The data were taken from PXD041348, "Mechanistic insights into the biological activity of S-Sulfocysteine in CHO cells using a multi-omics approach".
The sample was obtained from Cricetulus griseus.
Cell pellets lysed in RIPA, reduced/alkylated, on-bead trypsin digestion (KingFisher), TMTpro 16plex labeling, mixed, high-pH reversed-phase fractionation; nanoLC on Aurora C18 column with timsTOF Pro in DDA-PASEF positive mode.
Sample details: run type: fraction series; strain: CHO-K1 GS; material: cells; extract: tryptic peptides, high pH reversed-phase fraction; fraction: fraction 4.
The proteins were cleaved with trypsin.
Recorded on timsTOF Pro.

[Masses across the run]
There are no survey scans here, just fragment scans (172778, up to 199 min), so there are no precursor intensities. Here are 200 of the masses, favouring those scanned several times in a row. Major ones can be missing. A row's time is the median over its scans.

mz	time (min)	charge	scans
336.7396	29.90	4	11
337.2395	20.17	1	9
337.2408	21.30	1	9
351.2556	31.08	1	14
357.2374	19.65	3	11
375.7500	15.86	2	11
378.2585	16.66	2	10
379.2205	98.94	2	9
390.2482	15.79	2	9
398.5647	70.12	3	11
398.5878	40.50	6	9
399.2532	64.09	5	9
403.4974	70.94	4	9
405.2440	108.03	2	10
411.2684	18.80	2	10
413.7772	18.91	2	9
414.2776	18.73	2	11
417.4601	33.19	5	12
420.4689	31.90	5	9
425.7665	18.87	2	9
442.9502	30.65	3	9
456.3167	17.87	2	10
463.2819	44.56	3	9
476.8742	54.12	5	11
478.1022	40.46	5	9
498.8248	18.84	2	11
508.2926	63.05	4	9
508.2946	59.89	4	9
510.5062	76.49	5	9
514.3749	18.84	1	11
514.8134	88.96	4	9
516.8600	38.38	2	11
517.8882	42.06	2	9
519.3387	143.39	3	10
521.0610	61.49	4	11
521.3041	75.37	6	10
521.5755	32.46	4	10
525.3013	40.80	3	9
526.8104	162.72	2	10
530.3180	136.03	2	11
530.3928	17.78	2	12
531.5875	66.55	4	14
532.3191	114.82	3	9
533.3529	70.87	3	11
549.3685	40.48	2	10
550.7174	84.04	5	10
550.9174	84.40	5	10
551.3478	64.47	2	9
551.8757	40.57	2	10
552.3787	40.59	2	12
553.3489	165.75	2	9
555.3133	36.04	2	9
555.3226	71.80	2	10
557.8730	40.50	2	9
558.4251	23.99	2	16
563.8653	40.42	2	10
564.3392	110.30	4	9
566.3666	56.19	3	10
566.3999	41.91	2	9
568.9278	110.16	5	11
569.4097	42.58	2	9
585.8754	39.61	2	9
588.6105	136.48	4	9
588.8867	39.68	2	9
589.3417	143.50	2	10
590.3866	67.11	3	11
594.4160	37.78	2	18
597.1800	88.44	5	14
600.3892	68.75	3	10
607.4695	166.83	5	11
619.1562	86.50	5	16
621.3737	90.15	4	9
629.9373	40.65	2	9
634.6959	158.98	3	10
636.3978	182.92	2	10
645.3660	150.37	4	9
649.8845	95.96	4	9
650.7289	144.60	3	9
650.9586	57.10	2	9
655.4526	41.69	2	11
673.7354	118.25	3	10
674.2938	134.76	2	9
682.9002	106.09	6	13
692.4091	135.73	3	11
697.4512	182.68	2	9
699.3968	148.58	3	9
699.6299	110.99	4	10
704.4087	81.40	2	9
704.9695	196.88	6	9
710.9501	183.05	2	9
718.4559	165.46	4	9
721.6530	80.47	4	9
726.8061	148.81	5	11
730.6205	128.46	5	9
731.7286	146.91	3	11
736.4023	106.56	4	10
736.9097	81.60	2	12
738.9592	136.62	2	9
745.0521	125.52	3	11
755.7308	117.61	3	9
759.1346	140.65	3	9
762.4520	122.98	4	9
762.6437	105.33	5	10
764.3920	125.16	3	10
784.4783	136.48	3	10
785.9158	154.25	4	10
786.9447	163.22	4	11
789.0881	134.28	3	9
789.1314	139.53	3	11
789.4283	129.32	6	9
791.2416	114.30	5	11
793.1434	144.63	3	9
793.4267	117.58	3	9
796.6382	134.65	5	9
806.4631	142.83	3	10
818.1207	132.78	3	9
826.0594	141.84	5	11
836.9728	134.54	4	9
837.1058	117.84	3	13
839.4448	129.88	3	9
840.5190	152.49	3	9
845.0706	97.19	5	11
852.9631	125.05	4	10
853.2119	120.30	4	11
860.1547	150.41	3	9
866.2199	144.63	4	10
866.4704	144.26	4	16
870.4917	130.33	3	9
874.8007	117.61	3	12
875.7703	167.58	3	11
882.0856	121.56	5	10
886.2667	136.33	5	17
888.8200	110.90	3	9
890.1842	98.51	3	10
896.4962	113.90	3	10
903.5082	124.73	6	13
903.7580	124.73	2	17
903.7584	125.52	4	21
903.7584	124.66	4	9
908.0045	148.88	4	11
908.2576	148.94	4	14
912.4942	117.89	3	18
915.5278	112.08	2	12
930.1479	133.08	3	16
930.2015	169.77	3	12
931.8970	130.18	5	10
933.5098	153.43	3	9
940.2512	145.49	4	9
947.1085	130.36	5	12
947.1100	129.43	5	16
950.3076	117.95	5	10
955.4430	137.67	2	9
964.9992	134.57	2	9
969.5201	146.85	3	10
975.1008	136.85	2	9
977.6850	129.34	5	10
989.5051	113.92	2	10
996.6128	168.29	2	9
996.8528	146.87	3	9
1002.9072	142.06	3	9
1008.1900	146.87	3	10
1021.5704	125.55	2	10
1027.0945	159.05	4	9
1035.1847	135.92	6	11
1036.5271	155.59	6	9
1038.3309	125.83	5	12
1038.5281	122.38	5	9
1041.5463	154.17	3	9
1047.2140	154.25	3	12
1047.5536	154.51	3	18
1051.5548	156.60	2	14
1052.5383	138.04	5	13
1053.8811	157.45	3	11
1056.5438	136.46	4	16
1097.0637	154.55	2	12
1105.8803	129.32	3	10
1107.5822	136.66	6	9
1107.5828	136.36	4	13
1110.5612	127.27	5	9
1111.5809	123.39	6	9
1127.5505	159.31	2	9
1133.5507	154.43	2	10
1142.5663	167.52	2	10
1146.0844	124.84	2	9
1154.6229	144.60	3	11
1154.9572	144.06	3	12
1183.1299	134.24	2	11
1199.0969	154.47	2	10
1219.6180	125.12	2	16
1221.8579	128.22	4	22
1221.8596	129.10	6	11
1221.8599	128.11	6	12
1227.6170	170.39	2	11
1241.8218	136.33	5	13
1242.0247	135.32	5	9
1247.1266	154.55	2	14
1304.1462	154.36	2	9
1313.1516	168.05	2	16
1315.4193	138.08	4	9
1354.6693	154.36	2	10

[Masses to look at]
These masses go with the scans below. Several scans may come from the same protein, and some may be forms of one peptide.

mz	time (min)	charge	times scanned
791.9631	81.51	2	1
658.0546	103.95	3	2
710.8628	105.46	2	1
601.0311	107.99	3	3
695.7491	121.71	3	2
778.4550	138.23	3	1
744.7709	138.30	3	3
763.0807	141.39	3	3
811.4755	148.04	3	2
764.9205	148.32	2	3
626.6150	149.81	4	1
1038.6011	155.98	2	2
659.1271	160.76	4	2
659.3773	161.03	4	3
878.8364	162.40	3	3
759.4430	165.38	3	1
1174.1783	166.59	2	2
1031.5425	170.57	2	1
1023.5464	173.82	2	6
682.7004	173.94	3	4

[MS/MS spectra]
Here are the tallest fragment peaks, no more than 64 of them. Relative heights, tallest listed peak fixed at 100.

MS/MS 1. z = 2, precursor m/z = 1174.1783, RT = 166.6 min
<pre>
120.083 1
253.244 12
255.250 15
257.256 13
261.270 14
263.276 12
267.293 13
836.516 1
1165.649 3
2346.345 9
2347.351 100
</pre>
Peak assignments:
imm(F) 120.083
b5 836.516
prec-NH3++ 1165.649
prec 2347.351
Peptide: [+304.2071]-AVTFIGNSTAIQELFK[+304.2071]
Conf.: possible
Not ruled out: none in contention
From: Tubulin beta-5 chain (TUBB5, P69893), if the peptide is right

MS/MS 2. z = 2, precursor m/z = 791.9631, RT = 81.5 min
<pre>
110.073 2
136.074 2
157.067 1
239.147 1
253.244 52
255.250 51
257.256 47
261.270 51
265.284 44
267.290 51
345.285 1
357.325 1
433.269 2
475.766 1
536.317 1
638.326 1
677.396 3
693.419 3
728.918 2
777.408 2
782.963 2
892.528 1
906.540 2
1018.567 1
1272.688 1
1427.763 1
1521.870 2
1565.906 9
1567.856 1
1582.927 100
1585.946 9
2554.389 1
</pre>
Peak assignments:
b1 433.269
a2 536.317
b3 677.396
y3 693.419
prec-H2O++ 782.963
y5 906.540
b6 1018.567
prec 1582.927
Peptide: [+304.2071]-QMLNVQNK[+304.2071]
Conf.: possible
Not ruled out: none in contention
From: Tubulin beta-5 chain (TUBB5, P69893), if the peptide is right

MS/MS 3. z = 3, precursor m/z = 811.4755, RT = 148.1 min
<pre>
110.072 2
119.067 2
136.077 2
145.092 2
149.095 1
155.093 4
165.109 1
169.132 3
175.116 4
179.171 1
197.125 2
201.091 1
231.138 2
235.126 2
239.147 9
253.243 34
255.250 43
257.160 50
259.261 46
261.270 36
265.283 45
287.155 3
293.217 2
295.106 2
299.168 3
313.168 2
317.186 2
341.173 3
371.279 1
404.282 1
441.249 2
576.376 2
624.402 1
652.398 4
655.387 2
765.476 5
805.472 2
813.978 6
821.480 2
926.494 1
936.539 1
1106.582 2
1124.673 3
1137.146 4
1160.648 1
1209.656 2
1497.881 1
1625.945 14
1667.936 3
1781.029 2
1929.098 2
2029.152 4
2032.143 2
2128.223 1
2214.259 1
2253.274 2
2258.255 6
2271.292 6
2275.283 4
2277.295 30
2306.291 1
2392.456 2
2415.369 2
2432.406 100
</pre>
Peak assignments:
y1 175.116
b1 404.282
a3 624.402
b3 652.398
b4 765.476
prec-H2O+++ 805.472
b6 936.539
y6 1124.673
y12 1667.936
y13 1781.029
y15 2029.152
prec 2432.406
Peptide: [+304.2071]-VTFIGNSTAIQELFK[+304.2071]R
Conf.: likely
Not ruled out: none in contention
From: Tubulin beta-5 chain (TUBB5, P69893), if the peptide is right

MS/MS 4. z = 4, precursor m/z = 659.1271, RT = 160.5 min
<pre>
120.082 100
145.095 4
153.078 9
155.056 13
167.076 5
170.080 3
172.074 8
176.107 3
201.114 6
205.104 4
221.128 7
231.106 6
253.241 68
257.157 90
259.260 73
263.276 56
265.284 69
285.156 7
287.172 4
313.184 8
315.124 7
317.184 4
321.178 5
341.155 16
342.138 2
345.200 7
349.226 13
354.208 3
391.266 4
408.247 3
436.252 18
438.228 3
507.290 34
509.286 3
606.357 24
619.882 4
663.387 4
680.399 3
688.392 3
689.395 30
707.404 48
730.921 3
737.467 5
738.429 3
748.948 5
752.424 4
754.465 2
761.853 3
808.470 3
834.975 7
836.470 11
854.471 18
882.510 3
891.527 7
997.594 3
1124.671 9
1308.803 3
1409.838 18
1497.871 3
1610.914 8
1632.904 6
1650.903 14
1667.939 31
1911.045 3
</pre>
Peak assignments: nothing assigned
Peptide: none found

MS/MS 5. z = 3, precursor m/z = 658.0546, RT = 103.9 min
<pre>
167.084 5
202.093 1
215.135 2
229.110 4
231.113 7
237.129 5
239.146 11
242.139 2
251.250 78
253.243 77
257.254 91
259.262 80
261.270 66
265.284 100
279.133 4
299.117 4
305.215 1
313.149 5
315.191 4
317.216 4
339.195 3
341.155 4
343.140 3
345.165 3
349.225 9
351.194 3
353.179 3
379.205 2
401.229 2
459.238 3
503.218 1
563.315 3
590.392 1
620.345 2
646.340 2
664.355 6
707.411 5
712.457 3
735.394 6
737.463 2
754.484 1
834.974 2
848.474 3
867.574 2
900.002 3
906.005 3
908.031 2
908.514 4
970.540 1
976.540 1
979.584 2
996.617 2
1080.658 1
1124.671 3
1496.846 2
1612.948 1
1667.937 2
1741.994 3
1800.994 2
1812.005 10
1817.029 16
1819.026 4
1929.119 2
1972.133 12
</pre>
Peak assignments:
cleaved tag 305.215
b3 563.315
y2-NH3 590.392
b4-H2O 646.340
b4 664.355
b5 735.394
y3-NH3 737.463
y3 754.484
b6 848.474
y4 867.574
b7 976.540
y5-NH3 979.584
y5 996.617
y6 1124.671
y10 1496.846
prec 1972.133
Peptide: [+304.2071]-GNSTAIQELFK[+304.2071]R
Conf.: probable
Not ruled out: none in contention
From: Tubulin beta-5 chain (TUBB5, P69893)

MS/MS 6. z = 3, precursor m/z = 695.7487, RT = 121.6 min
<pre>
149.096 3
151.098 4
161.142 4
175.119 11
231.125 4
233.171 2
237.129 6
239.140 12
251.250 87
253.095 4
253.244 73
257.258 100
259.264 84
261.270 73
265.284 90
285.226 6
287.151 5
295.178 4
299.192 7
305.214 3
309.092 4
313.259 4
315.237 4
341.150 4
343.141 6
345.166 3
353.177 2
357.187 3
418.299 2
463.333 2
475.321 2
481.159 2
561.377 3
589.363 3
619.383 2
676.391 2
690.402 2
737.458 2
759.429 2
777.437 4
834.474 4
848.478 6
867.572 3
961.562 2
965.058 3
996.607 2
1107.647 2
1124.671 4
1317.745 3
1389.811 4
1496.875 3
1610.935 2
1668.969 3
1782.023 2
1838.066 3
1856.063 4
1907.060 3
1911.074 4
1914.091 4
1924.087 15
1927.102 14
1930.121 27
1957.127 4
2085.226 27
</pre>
Compared with scan 5, the neutral mass is about 113.08 Da heavier. The peaks in common include that scan's y4, y5, y6 and y10. Moved by the same mass: that scan's b3 to 676.391 (b4 here), b4 to 777.437 (b5 here), b5 to 848.478 (b6 here), b6 to 961.562 (b7 here).
Peak assignments:
y1 175.119
cleaved tag 305.214
b1 418.299
b2 475.321
b3 589.363
y7++ 619.383
b4 676.391
y3-NH3 737.458
b5-H2O 759.429
b5 777.437
y12++ 834.474
b6 848.478
y4 867.572
b7 961.562
y5 996.607
y6-NH3 1107.647
y6 1124.671
y10 1496.875
prec 2085.226
Peptide: [+304.2071]-IGNSTAIQELFK[+304.2071]R
Conf.: probable
Not ruled out: none in contention
From: Tubulin beta-5 chain (TUBB5, P69893)

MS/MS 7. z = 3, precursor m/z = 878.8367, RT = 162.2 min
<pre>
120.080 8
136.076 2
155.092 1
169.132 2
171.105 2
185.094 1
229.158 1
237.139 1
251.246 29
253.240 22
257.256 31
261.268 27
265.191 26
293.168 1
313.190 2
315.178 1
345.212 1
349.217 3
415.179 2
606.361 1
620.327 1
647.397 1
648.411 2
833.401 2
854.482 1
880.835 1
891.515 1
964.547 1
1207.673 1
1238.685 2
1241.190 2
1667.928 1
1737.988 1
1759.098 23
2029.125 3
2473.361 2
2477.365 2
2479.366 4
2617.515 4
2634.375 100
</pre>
Peak assignments:
imm(F) 120.080
b3 606.361
b5 854.482
y14++ 964.547
y12 1667.928
y15 2029.125
Peptide: [+304.2071]-MAVTFIGNSTAIQELFK[+304.2071]R
Conf.: possible
Not ruled out: none in contention
From: Tubulin beta-5 chain (TUBB5, P69893), if the peptide is right

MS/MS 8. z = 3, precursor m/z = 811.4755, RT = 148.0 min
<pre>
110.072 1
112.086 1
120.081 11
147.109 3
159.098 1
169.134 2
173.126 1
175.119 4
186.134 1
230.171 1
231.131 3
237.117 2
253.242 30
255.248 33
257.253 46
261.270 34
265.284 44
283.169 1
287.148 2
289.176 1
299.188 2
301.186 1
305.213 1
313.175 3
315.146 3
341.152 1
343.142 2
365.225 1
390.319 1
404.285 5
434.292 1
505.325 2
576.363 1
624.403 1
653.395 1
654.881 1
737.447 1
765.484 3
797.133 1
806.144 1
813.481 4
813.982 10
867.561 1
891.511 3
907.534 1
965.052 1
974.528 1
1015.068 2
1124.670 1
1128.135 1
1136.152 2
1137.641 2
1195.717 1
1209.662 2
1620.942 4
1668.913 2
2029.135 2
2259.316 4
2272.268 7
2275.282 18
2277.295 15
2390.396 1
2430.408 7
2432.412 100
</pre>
Against scan 6, the neutral mass is about 347.18 Da heavier. The peaks in common include scan 6's y1, y4 and y6. Shifted by that mass: that scan's b1 to 765.484 (b4 here).
Peak assignments:
imm(R-NH3) 112.086
imm(F) 120.081
y1 175.119
cleaved tag 305.213
b1 404.285
y4++ 434.292
b2 505.325
a3 624.403
b4 765.484
y4 867.561
y15++ 1015.068
y6 1124.670
y15 2029.135
prec 2432.412
Peptide: [+304.2071]-VTFIGNSTAIQELFK[+304.2071]R
Conf.: likely
Not ruled out: none in contention
From: Tubulin beta-5 chain (TUBB5, P69893), if the peptide is right

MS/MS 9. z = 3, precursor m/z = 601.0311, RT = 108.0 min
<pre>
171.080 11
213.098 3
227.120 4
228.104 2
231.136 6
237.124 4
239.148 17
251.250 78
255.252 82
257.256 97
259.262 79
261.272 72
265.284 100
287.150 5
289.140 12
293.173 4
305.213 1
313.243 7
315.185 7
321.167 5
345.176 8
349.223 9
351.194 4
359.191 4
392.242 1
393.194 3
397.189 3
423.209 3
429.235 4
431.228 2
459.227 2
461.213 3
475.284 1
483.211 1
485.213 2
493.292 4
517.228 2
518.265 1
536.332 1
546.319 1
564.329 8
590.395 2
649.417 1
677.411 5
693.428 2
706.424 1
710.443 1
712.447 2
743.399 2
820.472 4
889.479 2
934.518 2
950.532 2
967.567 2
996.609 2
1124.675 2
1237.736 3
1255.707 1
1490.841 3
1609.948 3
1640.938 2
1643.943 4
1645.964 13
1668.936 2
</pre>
Against scan 5, this peptide measures about 171.07 Da lighter. Recurring here: that scan's y5 and y6. Shifted by that mass: scan 5's b3 to 392.242 (b1 here), b4 to 493.292 (b2 here), b5 to 564.329 (b3 here), b6 to 677.411 (b4 here).
Peak assignments:
cleaved tag 305.213
b1 392.242
b2-H2O 475.284
b2 493.292
a3 536.332
b3-H2O 546.319
b3 564.329
y2-NH3 590.395
a4 649.417
b4 677.411
b6 934.518
y5 996.609
y6 1124.675
y7 1237.736
b9-NH3 1609.948
Peptide: [+304.2071]-STAIQELFK[+304.2071]R
Conf.: probable
Not ruled out: none in contention
From: Tubulin beta-5 chain (TUBB5, P69893)

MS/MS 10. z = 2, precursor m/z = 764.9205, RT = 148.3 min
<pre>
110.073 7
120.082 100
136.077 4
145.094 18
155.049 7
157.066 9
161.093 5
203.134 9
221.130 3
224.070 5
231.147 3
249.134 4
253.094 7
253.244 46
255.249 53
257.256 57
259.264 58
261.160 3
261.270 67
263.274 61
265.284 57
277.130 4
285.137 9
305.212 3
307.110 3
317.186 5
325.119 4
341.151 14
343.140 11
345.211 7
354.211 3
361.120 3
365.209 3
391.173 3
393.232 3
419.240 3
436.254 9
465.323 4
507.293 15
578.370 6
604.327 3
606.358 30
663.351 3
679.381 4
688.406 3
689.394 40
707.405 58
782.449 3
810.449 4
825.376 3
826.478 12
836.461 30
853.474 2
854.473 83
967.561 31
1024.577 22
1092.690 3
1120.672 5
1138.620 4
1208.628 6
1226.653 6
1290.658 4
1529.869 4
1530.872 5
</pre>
Peak assignments:
imm(F) 120.082
int(FI) 261.160
cleaved tag 305.212
b1 436.254
b2 507.293
b3 606.358
b4-H2O 689.394
b4 707.405
a5 826.478
b5-H2O 836.461
b5 854.473
b6 967.561
b7 1024.577
b8 1138.620
b9-NH3 1208.628
Peptide: [+304.2071]-MAVTFIGNSTAI
Conf.: confident
Not ruled out: none in contention
From: Tubulin beta-5 chain (TUBB5, P69893)

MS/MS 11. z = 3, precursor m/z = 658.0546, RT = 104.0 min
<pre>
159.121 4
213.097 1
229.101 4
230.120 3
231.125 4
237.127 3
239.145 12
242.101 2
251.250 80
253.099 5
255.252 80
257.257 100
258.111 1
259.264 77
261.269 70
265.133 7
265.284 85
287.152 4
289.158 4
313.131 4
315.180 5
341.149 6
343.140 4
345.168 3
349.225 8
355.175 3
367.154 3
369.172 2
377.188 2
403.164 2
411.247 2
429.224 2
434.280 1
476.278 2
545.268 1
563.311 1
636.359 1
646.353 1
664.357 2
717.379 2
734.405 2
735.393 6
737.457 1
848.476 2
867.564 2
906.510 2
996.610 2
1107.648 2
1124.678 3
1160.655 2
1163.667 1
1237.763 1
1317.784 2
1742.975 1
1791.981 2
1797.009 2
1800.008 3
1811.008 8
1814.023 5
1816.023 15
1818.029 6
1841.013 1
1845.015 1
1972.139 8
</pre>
Same precursor as scan 5 and at about the same time. Recurring here: that scan's b3, b4, b5, b6, y4, y5 and y6.
Peak assignments:
b2 476.278
b3 563.311
a4 636.359
b4-H2O 646.353
b4 664.357
b5-H2O 717.379
b5 735.393
y3-NH3 737.457
b6 848.476
y4 867.564
y5 996.610
y6-NH3 1107.648
y6 1124.678
y7 1237.763
prec 1972.139
Peptide: [+304.2071]-GNSTAIQELFK[+304.2071]R
Conf.: probable
Not ruled out: none in contention
From: Tubulin beta-5 chain (TUBB5, P69893)

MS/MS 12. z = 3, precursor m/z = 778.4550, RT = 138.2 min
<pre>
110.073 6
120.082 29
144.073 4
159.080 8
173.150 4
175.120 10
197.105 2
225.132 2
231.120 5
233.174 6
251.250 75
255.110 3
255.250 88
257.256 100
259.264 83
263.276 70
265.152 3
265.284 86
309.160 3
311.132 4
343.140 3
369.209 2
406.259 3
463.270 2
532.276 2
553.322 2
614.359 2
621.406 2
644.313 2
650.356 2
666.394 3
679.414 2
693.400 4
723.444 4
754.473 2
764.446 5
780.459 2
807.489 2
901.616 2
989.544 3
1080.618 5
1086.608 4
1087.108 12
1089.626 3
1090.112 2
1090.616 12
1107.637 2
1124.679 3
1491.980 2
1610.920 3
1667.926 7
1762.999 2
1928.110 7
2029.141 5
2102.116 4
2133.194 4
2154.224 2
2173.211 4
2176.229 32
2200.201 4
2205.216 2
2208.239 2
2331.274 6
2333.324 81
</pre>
Compared with scan 6, the neutral mass is about 248.12 Da heavier. Recurring here: scan 6's y1 and y6. Shifted by that mass: scan 6's b2 to 723.444 (b4 here).
Peak assignments:
imm(F) 120.082
y1 175.120
b1 406.259
b2 553.322
b4 723.444
y6-NH3 1107.637
y6 1124.679
y11 1610.920
y12 1667.926
y13-H2O 1762.999
y14 1928.110
Peptide: [+304.2071]-TFIGNSTAIQELFK[+304.2071]R
Conf.: possible
Not ruled out: none in contention
From: Tubulin beta-5 chain (TUBB5, P69893), if the peptide is right

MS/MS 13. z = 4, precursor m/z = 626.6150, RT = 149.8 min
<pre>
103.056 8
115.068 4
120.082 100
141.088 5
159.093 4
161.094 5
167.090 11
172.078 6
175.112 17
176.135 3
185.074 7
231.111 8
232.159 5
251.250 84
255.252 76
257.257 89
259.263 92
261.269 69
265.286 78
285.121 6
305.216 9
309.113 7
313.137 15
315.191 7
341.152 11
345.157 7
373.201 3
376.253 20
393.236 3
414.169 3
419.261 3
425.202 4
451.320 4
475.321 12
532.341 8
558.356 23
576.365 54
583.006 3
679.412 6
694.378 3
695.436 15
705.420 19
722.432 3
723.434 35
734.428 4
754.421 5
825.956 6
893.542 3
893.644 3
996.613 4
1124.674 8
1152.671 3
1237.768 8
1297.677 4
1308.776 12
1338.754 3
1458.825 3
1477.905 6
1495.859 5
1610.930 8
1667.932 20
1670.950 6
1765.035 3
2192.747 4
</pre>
Compared with scan 6, the neutral mass is about 418.21 Da heavier. Recurring here: that scan's y5 and y6. Moved by the same mass: scan 6's b2 to 893.542 (b6 here).
Peak assignments:
imm(F) 120.082
cleaved tag 305.216
b1 376.253
b2 475.321
b3-H2O 558.356
b3 576.365
a4 695.436
y9++ 705.420
b4 723.434
y12-NH3++ 825.956
b6 893.542
y5 996.613
y6 1124.674
y7 1237.768
y8 1308.776
y11 1610.930
y12 1667.932
Peptide: [+304.2071]-AVTFIGNSTAIQELFK[+304.2071]R
Conf.: confident
Not ruled out: none in contention
From: Tubulin beta-5 chain (TUBB5, P69893)

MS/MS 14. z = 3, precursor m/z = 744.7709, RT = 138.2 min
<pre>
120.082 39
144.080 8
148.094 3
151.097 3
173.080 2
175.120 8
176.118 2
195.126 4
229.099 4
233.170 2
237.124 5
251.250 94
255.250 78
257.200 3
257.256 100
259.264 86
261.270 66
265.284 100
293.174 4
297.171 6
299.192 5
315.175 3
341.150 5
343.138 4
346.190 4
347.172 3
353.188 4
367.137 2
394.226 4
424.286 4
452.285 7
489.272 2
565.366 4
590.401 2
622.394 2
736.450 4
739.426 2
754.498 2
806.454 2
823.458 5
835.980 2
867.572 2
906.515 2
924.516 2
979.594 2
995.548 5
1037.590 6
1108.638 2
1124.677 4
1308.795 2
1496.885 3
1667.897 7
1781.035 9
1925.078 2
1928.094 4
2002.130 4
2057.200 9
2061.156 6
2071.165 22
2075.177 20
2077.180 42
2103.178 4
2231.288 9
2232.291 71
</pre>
Relative to scan 6, this peptide measures about 147.07 Da heavier. The peaks in common include scan 6's y1, y4, y6 and y10. Moved by the same mass: scan 6's b1 to 565.366 (b2 here), b2 to 622.394 (b3 here), b4 to 823.458 (b5 here), b5 to 924.516 (b6 here), b6 to 995.548 (b7 here).
Peak assignments:
imm(F) 120.082
y1 175.120
a1 424.286
b1 452.285
b2 565.366
y2-NH3 590.401
b3 622.394
y3 754.498
b5 823.458
y4 867.572
b6-H2O 906.515
b6 924.516
y5-NH3 979.594
b7 995.548
b8 1108.638
y6 1124.677
y8 1308.795
y10 1496.885
y13 1781.035
Peptide: [+304.2071]-FIGNSTAIQELFK[+304.2071]R
Conf.: probable
Not ruled out: none in contention
From: Tubulin beta-5 chain (TUBB5, P69893)

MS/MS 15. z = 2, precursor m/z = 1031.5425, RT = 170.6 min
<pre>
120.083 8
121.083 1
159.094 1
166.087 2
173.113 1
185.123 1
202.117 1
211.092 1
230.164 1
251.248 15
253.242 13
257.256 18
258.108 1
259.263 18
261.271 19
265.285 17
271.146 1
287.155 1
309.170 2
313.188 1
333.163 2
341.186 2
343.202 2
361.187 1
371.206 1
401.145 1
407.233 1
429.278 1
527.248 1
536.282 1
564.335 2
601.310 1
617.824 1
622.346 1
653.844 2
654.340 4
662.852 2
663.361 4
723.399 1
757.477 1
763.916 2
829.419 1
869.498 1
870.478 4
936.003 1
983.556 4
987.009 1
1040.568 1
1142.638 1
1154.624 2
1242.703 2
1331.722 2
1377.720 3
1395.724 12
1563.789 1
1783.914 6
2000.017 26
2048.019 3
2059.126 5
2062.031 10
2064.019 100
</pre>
Peak assignments:
imm(F) 120.083
y1 166.087
y4 536.282
b3 622.346
b4 723.399
b5 870.478
b6 983.556
b7 1040.568
b8 1154.624
b11-H2O 1395.724
b14 1783.914
Peptide: [+304.2071]-M[+15.9949]AVTFIGNSTAIQELF
Conf.: probable
Not ruled out: none in contention
From: Tubulin beta-5 chain (TUBB5, P69893)

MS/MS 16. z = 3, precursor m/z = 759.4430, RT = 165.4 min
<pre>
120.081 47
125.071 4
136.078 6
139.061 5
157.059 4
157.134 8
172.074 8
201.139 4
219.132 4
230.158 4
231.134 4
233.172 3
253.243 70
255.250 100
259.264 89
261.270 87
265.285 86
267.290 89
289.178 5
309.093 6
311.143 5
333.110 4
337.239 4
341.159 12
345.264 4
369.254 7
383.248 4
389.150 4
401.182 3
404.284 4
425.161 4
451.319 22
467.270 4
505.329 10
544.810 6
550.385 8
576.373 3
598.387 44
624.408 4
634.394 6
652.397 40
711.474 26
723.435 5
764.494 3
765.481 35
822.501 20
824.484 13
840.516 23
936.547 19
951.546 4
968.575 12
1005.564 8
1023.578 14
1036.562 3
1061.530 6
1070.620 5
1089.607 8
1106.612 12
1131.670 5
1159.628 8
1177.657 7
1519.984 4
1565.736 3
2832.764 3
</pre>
Peak assignments:
imm(F) 120.081
b1 404.284
y1 451.319
b2 505.329
y2 598.387
a3 624.408
b3 652.397
y3 711.474
b4 765.481
b5 822.501
y4 840.516
b6 936.547
y5-NH3 951.546
y5 968.575
b7-H2O 1005.564
b7 1023.578
b8-H2O 1106.612
b9-H2O 1177.657
Peptide: [+304.2071]-VTFIGNSTAIQELFK[+304.2071]
Conf.: confident
Not ruled out: none in contention
From: Tubulin beta-5 chain (TUBB5, P69893)

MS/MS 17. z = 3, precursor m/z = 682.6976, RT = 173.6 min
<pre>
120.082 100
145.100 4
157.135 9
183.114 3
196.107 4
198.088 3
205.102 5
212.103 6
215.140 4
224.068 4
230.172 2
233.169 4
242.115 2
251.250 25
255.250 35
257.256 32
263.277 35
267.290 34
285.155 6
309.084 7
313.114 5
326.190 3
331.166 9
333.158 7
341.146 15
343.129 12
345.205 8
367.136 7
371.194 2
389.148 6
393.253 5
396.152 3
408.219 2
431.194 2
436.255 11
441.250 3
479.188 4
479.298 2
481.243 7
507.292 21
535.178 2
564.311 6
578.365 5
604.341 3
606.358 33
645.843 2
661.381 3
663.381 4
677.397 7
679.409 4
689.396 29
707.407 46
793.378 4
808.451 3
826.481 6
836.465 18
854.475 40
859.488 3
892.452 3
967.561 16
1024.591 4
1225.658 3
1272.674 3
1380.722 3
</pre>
Against scan 15, this peptide measures about 16.00 Da lighter. Moved by the same mass: that scan's b3 to 606.358, b4 to 707.407, b5 to 854.475, b6 to 967.561, b7 to 1024.591.
Peak assignments:
imm(F) 120.082
int(IGN) 285.155
int(IQE) 371.194
b1 436.255
a2 479.298
b2 507.292
a3 578.365
b3 606.358
a4 679.409
b4-H2O 689.396
b4 707.407
a5 826.481
b5-H2O 836.465
b5 854.475
b6 967.561
b7 1024.591
b9 1225.658
b11-NH3 1380.722
Peptide: [+304.2071]-MAVTFIGNSTAIQELF
Conf.: confident
Not ruled out: none in contention
From: Tubulin beta-5 chain (TUBB5, P69893)

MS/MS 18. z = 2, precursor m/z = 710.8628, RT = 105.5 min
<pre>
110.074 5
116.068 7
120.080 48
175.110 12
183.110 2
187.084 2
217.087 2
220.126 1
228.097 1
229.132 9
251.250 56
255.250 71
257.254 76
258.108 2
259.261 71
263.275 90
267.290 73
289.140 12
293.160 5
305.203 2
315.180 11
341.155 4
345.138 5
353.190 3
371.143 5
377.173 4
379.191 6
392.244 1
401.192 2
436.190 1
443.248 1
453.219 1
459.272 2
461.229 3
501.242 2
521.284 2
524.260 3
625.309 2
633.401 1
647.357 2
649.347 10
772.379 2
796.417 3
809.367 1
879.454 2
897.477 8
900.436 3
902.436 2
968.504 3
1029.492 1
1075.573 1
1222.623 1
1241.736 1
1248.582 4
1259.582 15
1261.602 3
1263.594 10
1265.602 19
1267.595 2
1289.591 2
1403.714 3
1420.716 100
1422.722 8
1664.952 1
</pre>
Peak assignments:
imm(F) 120.080
b1 392.244
y3 453.219
b2 521.284
y4 524.260
y5 625.309
b3 649.347
y6 772.379
b4 796.417
b5-H2O 879.454
b5 897.477
y7 900.436
b6 968.504
y8 1029.492
prec 1420.716
Peptide: [+304.2071]-SEQFTAMFR
Conf.: likely
Not ruled out: none in contention
From: Tubulin beta-5 chain (TUBB5, P69893), if the peptide is right

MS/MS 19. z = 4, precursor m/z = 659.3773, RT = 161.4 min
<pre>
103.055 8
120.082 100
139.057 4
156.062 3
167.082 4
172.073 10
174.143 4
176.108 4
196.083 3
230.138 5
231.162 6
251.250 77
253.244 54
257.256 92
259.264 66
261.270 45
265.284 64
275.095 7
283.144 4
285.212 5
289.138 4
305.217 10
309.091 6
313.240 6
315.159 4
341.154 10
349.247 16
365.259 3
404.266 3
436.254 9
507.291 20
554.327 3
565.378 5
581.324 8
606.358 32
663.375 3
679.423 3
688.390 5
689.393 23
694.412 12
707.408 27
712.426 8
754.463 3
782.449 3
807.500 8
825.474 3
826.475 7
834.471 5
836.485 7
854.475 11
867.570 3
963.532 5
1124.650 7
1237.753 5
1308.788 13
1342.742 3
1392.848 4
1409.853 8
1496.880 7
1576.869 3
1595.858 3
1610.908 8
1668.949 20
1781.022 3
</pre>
Against scan 13, this peptide measures about 131.05 Da heavier. Shared peaks include that scan's y7, y8 and y11. Moved by the same mass: that scan's b1 to 507.291 (b2 here), b2 to 606.358 (b3 here), b3 to 707.408 (b4 here), b4 to 854.475 (b5 here).
Peak assignments:
imm(F) 120.082
b1 436.254
b2 507.291
y6-NH3++ 554.327
b3 606.358
b4-H2O 689.393
b4 707.408
y12-H2O++ 825.474
a5 826.475
y12++ 834.471
b5 854.475
y4 867.570
y7 1237.753
y8 1308.788
y9 1409.853
y10 1496.880
y11 1610.908
y13 1781.022
Peptide: [+304.2071]-MAVTFIGNSTAIQELFK[+304.2071]R
Conf.: confident
Not ruled out: none in contention
From: Tubulin beta-5 chain (TUBB5, P69893)

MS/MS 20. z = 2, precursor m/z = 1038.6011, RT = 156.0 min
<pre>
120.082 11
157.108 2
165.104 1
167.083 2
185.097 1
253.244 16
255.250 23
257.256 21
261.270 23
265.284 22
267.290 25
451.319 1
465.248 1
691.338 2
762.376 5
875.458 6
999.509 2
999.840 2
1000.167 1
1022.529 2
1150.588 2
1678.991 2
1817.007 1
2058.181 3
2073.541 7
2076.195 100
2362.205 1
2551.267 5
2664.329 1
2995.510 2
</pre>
Peak assignments:
imm(F) 120.082
y1 451.319
prec 2076.195
Peptide: [+304.2071]-FIGNSTAIQELFK[+304.2071]
Conf.: possible
Not ruled out: none in contention
From: Tubulin beta-5 chain (TUBB5, P69893), if the peptide is right

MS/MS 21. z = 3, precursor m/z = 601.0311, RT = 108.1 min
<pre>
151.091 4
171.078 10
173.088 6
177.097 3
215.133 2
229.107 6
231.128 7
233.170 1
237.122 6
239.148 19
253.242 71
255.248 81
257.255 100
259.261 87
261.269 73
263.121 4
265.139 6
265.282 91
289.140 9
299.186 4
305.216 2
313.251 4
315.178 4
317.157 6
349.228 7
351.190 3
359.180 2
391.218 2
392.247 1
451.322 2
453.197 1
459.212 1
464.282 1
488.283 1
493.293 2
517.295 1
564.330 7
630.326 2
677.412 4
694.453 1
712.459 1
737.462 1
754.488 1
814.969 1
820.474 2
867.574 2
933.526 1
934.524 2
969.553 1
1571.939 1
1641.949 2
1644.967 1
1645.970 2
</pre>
Same precursor as scan 9 and at about the same time. The peaks in common include that scan's b1, b2, b3, b4 and b6.
Peak assignments:
cleaved tag 305.216
b1 392.247
b2 493.293
b3 564.330
b4 677.412
y3-NH3 737.462
y3 754.488
y4 867.574
b6 934.524
Peptide: [+304.2071]-STAIQELFK[+304.2071]R
Conf.: probable
Not ruled out: none in contention
From: Tubulin beta-5 chain (TUBB5, P69893)

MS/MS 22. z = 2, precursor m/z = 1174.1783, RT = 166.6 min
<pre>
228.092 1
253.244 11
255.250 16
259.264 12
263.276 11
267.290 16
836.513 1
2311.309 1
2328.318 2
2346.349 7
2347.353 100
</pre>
Peak assignments:
b5 836.513
prec 2347.353
Peptide: [+304.2071]-AVTFIGNSTAIQELFK[+304.2071]
Conf.: possible
Not ruled out: none in contention
From: Tubulin beta-5 chain (TUBB5, P69893), if the peptide is right

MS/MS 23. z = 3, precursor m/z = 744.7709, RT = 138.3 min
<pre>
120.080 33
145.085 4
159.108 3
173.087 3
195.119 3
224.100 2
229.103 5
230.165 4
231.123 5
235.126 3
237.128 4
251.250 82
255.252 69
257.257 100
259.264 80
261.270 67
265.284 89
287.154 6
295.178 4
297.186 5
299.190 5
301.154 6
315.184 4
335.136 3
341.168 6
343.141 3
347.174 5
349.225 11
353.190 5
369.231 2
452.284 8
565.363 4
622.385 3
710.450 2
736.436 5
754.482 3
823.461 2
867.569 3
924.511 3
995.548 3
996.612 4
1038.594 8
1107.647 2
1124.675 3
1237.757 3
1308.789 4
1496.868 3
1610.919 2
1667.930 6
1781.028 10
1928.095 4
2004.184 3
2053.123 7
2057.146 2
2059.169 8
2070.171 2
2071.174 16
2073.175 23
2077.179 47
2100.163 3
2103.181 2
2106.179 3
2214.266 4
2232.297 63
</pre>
The same precursor as scan 14 and at about the same time. Recurring here: that scan's b6, b7, y3, y4, y6, y8, y10 and y13.
Peak assignments:
imm(F) 120.080
y3-NH3++ 369.231
b1 452.284
b2 565.363
b3 622.385
b4 736.436
y3 754.482
b5 823.461
y4 867.569
b6 924.511
b7 995.548
y5 996.612
y6-NH3 1107.647
y6 1124.675
y7 1237.757
y8 1308.789
y10 1496.868
y11 1610.919
y12 1667.930
y13 1781.028
prec 2232.297
Peptide: [+304.2071]-FIGNSTAIQELFK[+304.2071]R
Conf.: probable
Not ruled out: none in contention
From: Tubulin beta-5 chain (TUBB5, P69893)

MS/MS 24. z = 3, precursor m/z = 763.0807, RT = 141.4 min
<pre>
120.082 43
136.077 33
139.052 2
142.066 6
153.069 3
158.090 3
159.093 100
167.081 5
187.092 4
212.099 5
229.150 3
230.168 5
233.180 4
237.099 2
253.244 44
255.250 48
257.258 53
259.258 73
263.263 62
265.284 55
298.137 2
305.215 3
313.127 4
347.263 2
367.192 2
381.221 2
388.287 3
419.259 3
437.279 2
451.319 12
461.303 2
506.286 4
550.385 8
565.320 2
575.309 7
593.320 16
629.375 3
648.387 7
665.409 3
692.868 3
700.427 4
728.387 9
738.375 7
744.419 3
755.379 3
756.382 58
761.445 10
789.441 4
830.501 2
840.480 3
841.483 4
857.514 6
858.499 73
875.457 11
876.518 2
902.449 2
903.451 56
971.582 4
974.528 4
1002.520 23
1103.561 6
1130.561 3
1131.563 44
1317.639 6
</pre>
Peak assignments: nothing assigned
Peptide: no reliable match

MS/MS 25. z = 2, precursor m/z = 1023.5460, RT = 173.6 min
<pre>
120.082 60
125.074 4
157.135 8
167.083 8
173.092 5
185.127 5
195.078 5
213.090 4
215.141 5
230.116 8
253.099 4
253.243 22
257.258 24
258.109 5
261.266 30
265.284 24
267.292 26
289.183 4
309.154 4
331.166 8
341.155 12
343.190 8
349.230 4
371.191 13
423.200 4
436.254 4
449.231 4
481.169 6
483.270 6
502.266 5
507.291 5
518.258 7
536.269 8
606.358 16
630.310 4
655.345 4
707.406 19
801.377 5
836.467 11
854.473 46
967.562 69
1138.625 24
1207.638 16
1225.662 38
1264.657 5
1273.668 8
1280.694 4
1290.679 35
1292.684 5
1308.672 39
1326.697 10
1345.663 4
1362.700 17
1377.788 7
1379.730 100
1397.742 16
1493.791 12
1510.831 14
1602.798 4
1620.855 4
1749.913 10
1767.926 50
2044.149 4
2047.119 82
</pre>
Same neutral mass as scan 17, in a different charge state and at about the same time. Recurring here: that scan's b1, b2, b3, b4, b5, b6 and b9.
Peak assignments:
imm(F) 120.082
int(AI-CO) 157.135
int(TA) 173.092
int(AI) 185.127
int(QE) 258.109
int(IQE) 371.191
b1 436.254
b2 507.291
y4-H2O 518.258
y4 536.269
b3 606.358
b4 707.406
b5-H2O 836.467
b5 854.473
b6 967.562
b8 1138.625
b9-H2O 1207.638
b9 1225.662
b10 1326.697
b11-H2O 1379.730
b11 1397.742
b12-NH3 1493.791
b12 1510.831
b13-H2O 1620.855
b14-H2O 1749.913
b14 1767.926
Peptide: [+304.2071]-MAVTFIGNSTAIQELF
Conf.: confident
Not ruled out: none in contention
From: Tubulin beta-5 chain (TUBB5, P69893)

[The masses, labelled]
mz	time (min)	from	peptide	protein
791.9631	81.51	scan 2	[+304.2071]-QMLNVQNK[+304.2071] (uncertain)	TUBB5, if the peptide is right
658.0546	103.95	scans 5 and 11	[+304.2071]-GNSTAIQELFK[+304.2071]R	TUBB5
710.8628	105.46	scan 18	[+304.2071]-SEQFTAMFR (uncertain)	TUBB5, if the peptide is right
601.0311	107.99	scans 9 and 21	[+304.2071]-STAIQELFK[+304.2071]R	TUBB5
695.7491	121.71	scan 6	[+304.2071]-IGNSTAIQELFK[+304.2071]R	TUBB5
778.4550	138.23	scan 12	[+304.2071]-TFIGNSTAIQELFK[+304.2071]R (uncertain)	TUBB5, if the peptide is right
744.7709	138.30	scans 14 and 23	[+304.2071]-FIGNSTAIQELFK[+304.2071]R	TUBB5
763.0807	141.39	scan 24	unknown	-
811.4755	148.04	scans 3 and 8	[+304.2071]-VTFIGNSTAIQELFK[+304.2071]R (uncertain)	TUBB5, if the peptide is right
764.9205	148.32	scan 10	[+304.2071]-MAVTFIGNSTAI	TUBB5
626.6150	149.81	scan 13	[+304.2071]-AVTFIGNSTAIQELFK[+304.2071]R	TUBB5
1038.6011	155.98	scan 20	[+304.2071]-FIGNSTAIQELFK[+304.2071] (uncertain)	TUBB5, if the peptide is right
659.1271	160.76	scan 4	unknown	-
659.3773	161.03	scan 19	[+304.2071]-MAVTFIGNSTAIQELFK[+304.2071]R	TUBB5
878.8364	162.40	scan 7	[+304.2071]-MAVTFIGNSTAIQELFK[+304.2071]R (uncertain)	TUBB5, if the peptide is right
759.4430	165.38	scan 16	[+304.2071]-VTFIGNSTAIQELFK[+304.2071]	TUBB5
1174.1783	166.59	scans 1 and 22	[+304.2071]-AVTFIGNSTAIQELFK[+304.2071] (uncertain)	TUBB5, if the peptide is right
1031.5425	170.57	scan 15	[+304.2071]-M[+15.9949]AVTFIGNSTAIQELF	TUBB5
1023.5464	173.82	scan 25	[+304.2071]-MAVTFIGNSTAIQELF	TUBB5
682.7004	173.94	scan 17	[+304.2071]-MAVTFIGNSTAIQELF	TUBB5

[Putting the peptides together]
- Scans 5, 6, 9, 10, 11, 13, 14, 15, 16, 17, 19, 21, 23 and 25: 9 peptides of Tubulin beta-5 chain (TUBB5, P69893). These scans cover residues 363-380 of its 444 residues. Scans 1, 2, 3, 7, 8, 12, 18, 20 and 22 may belong here too.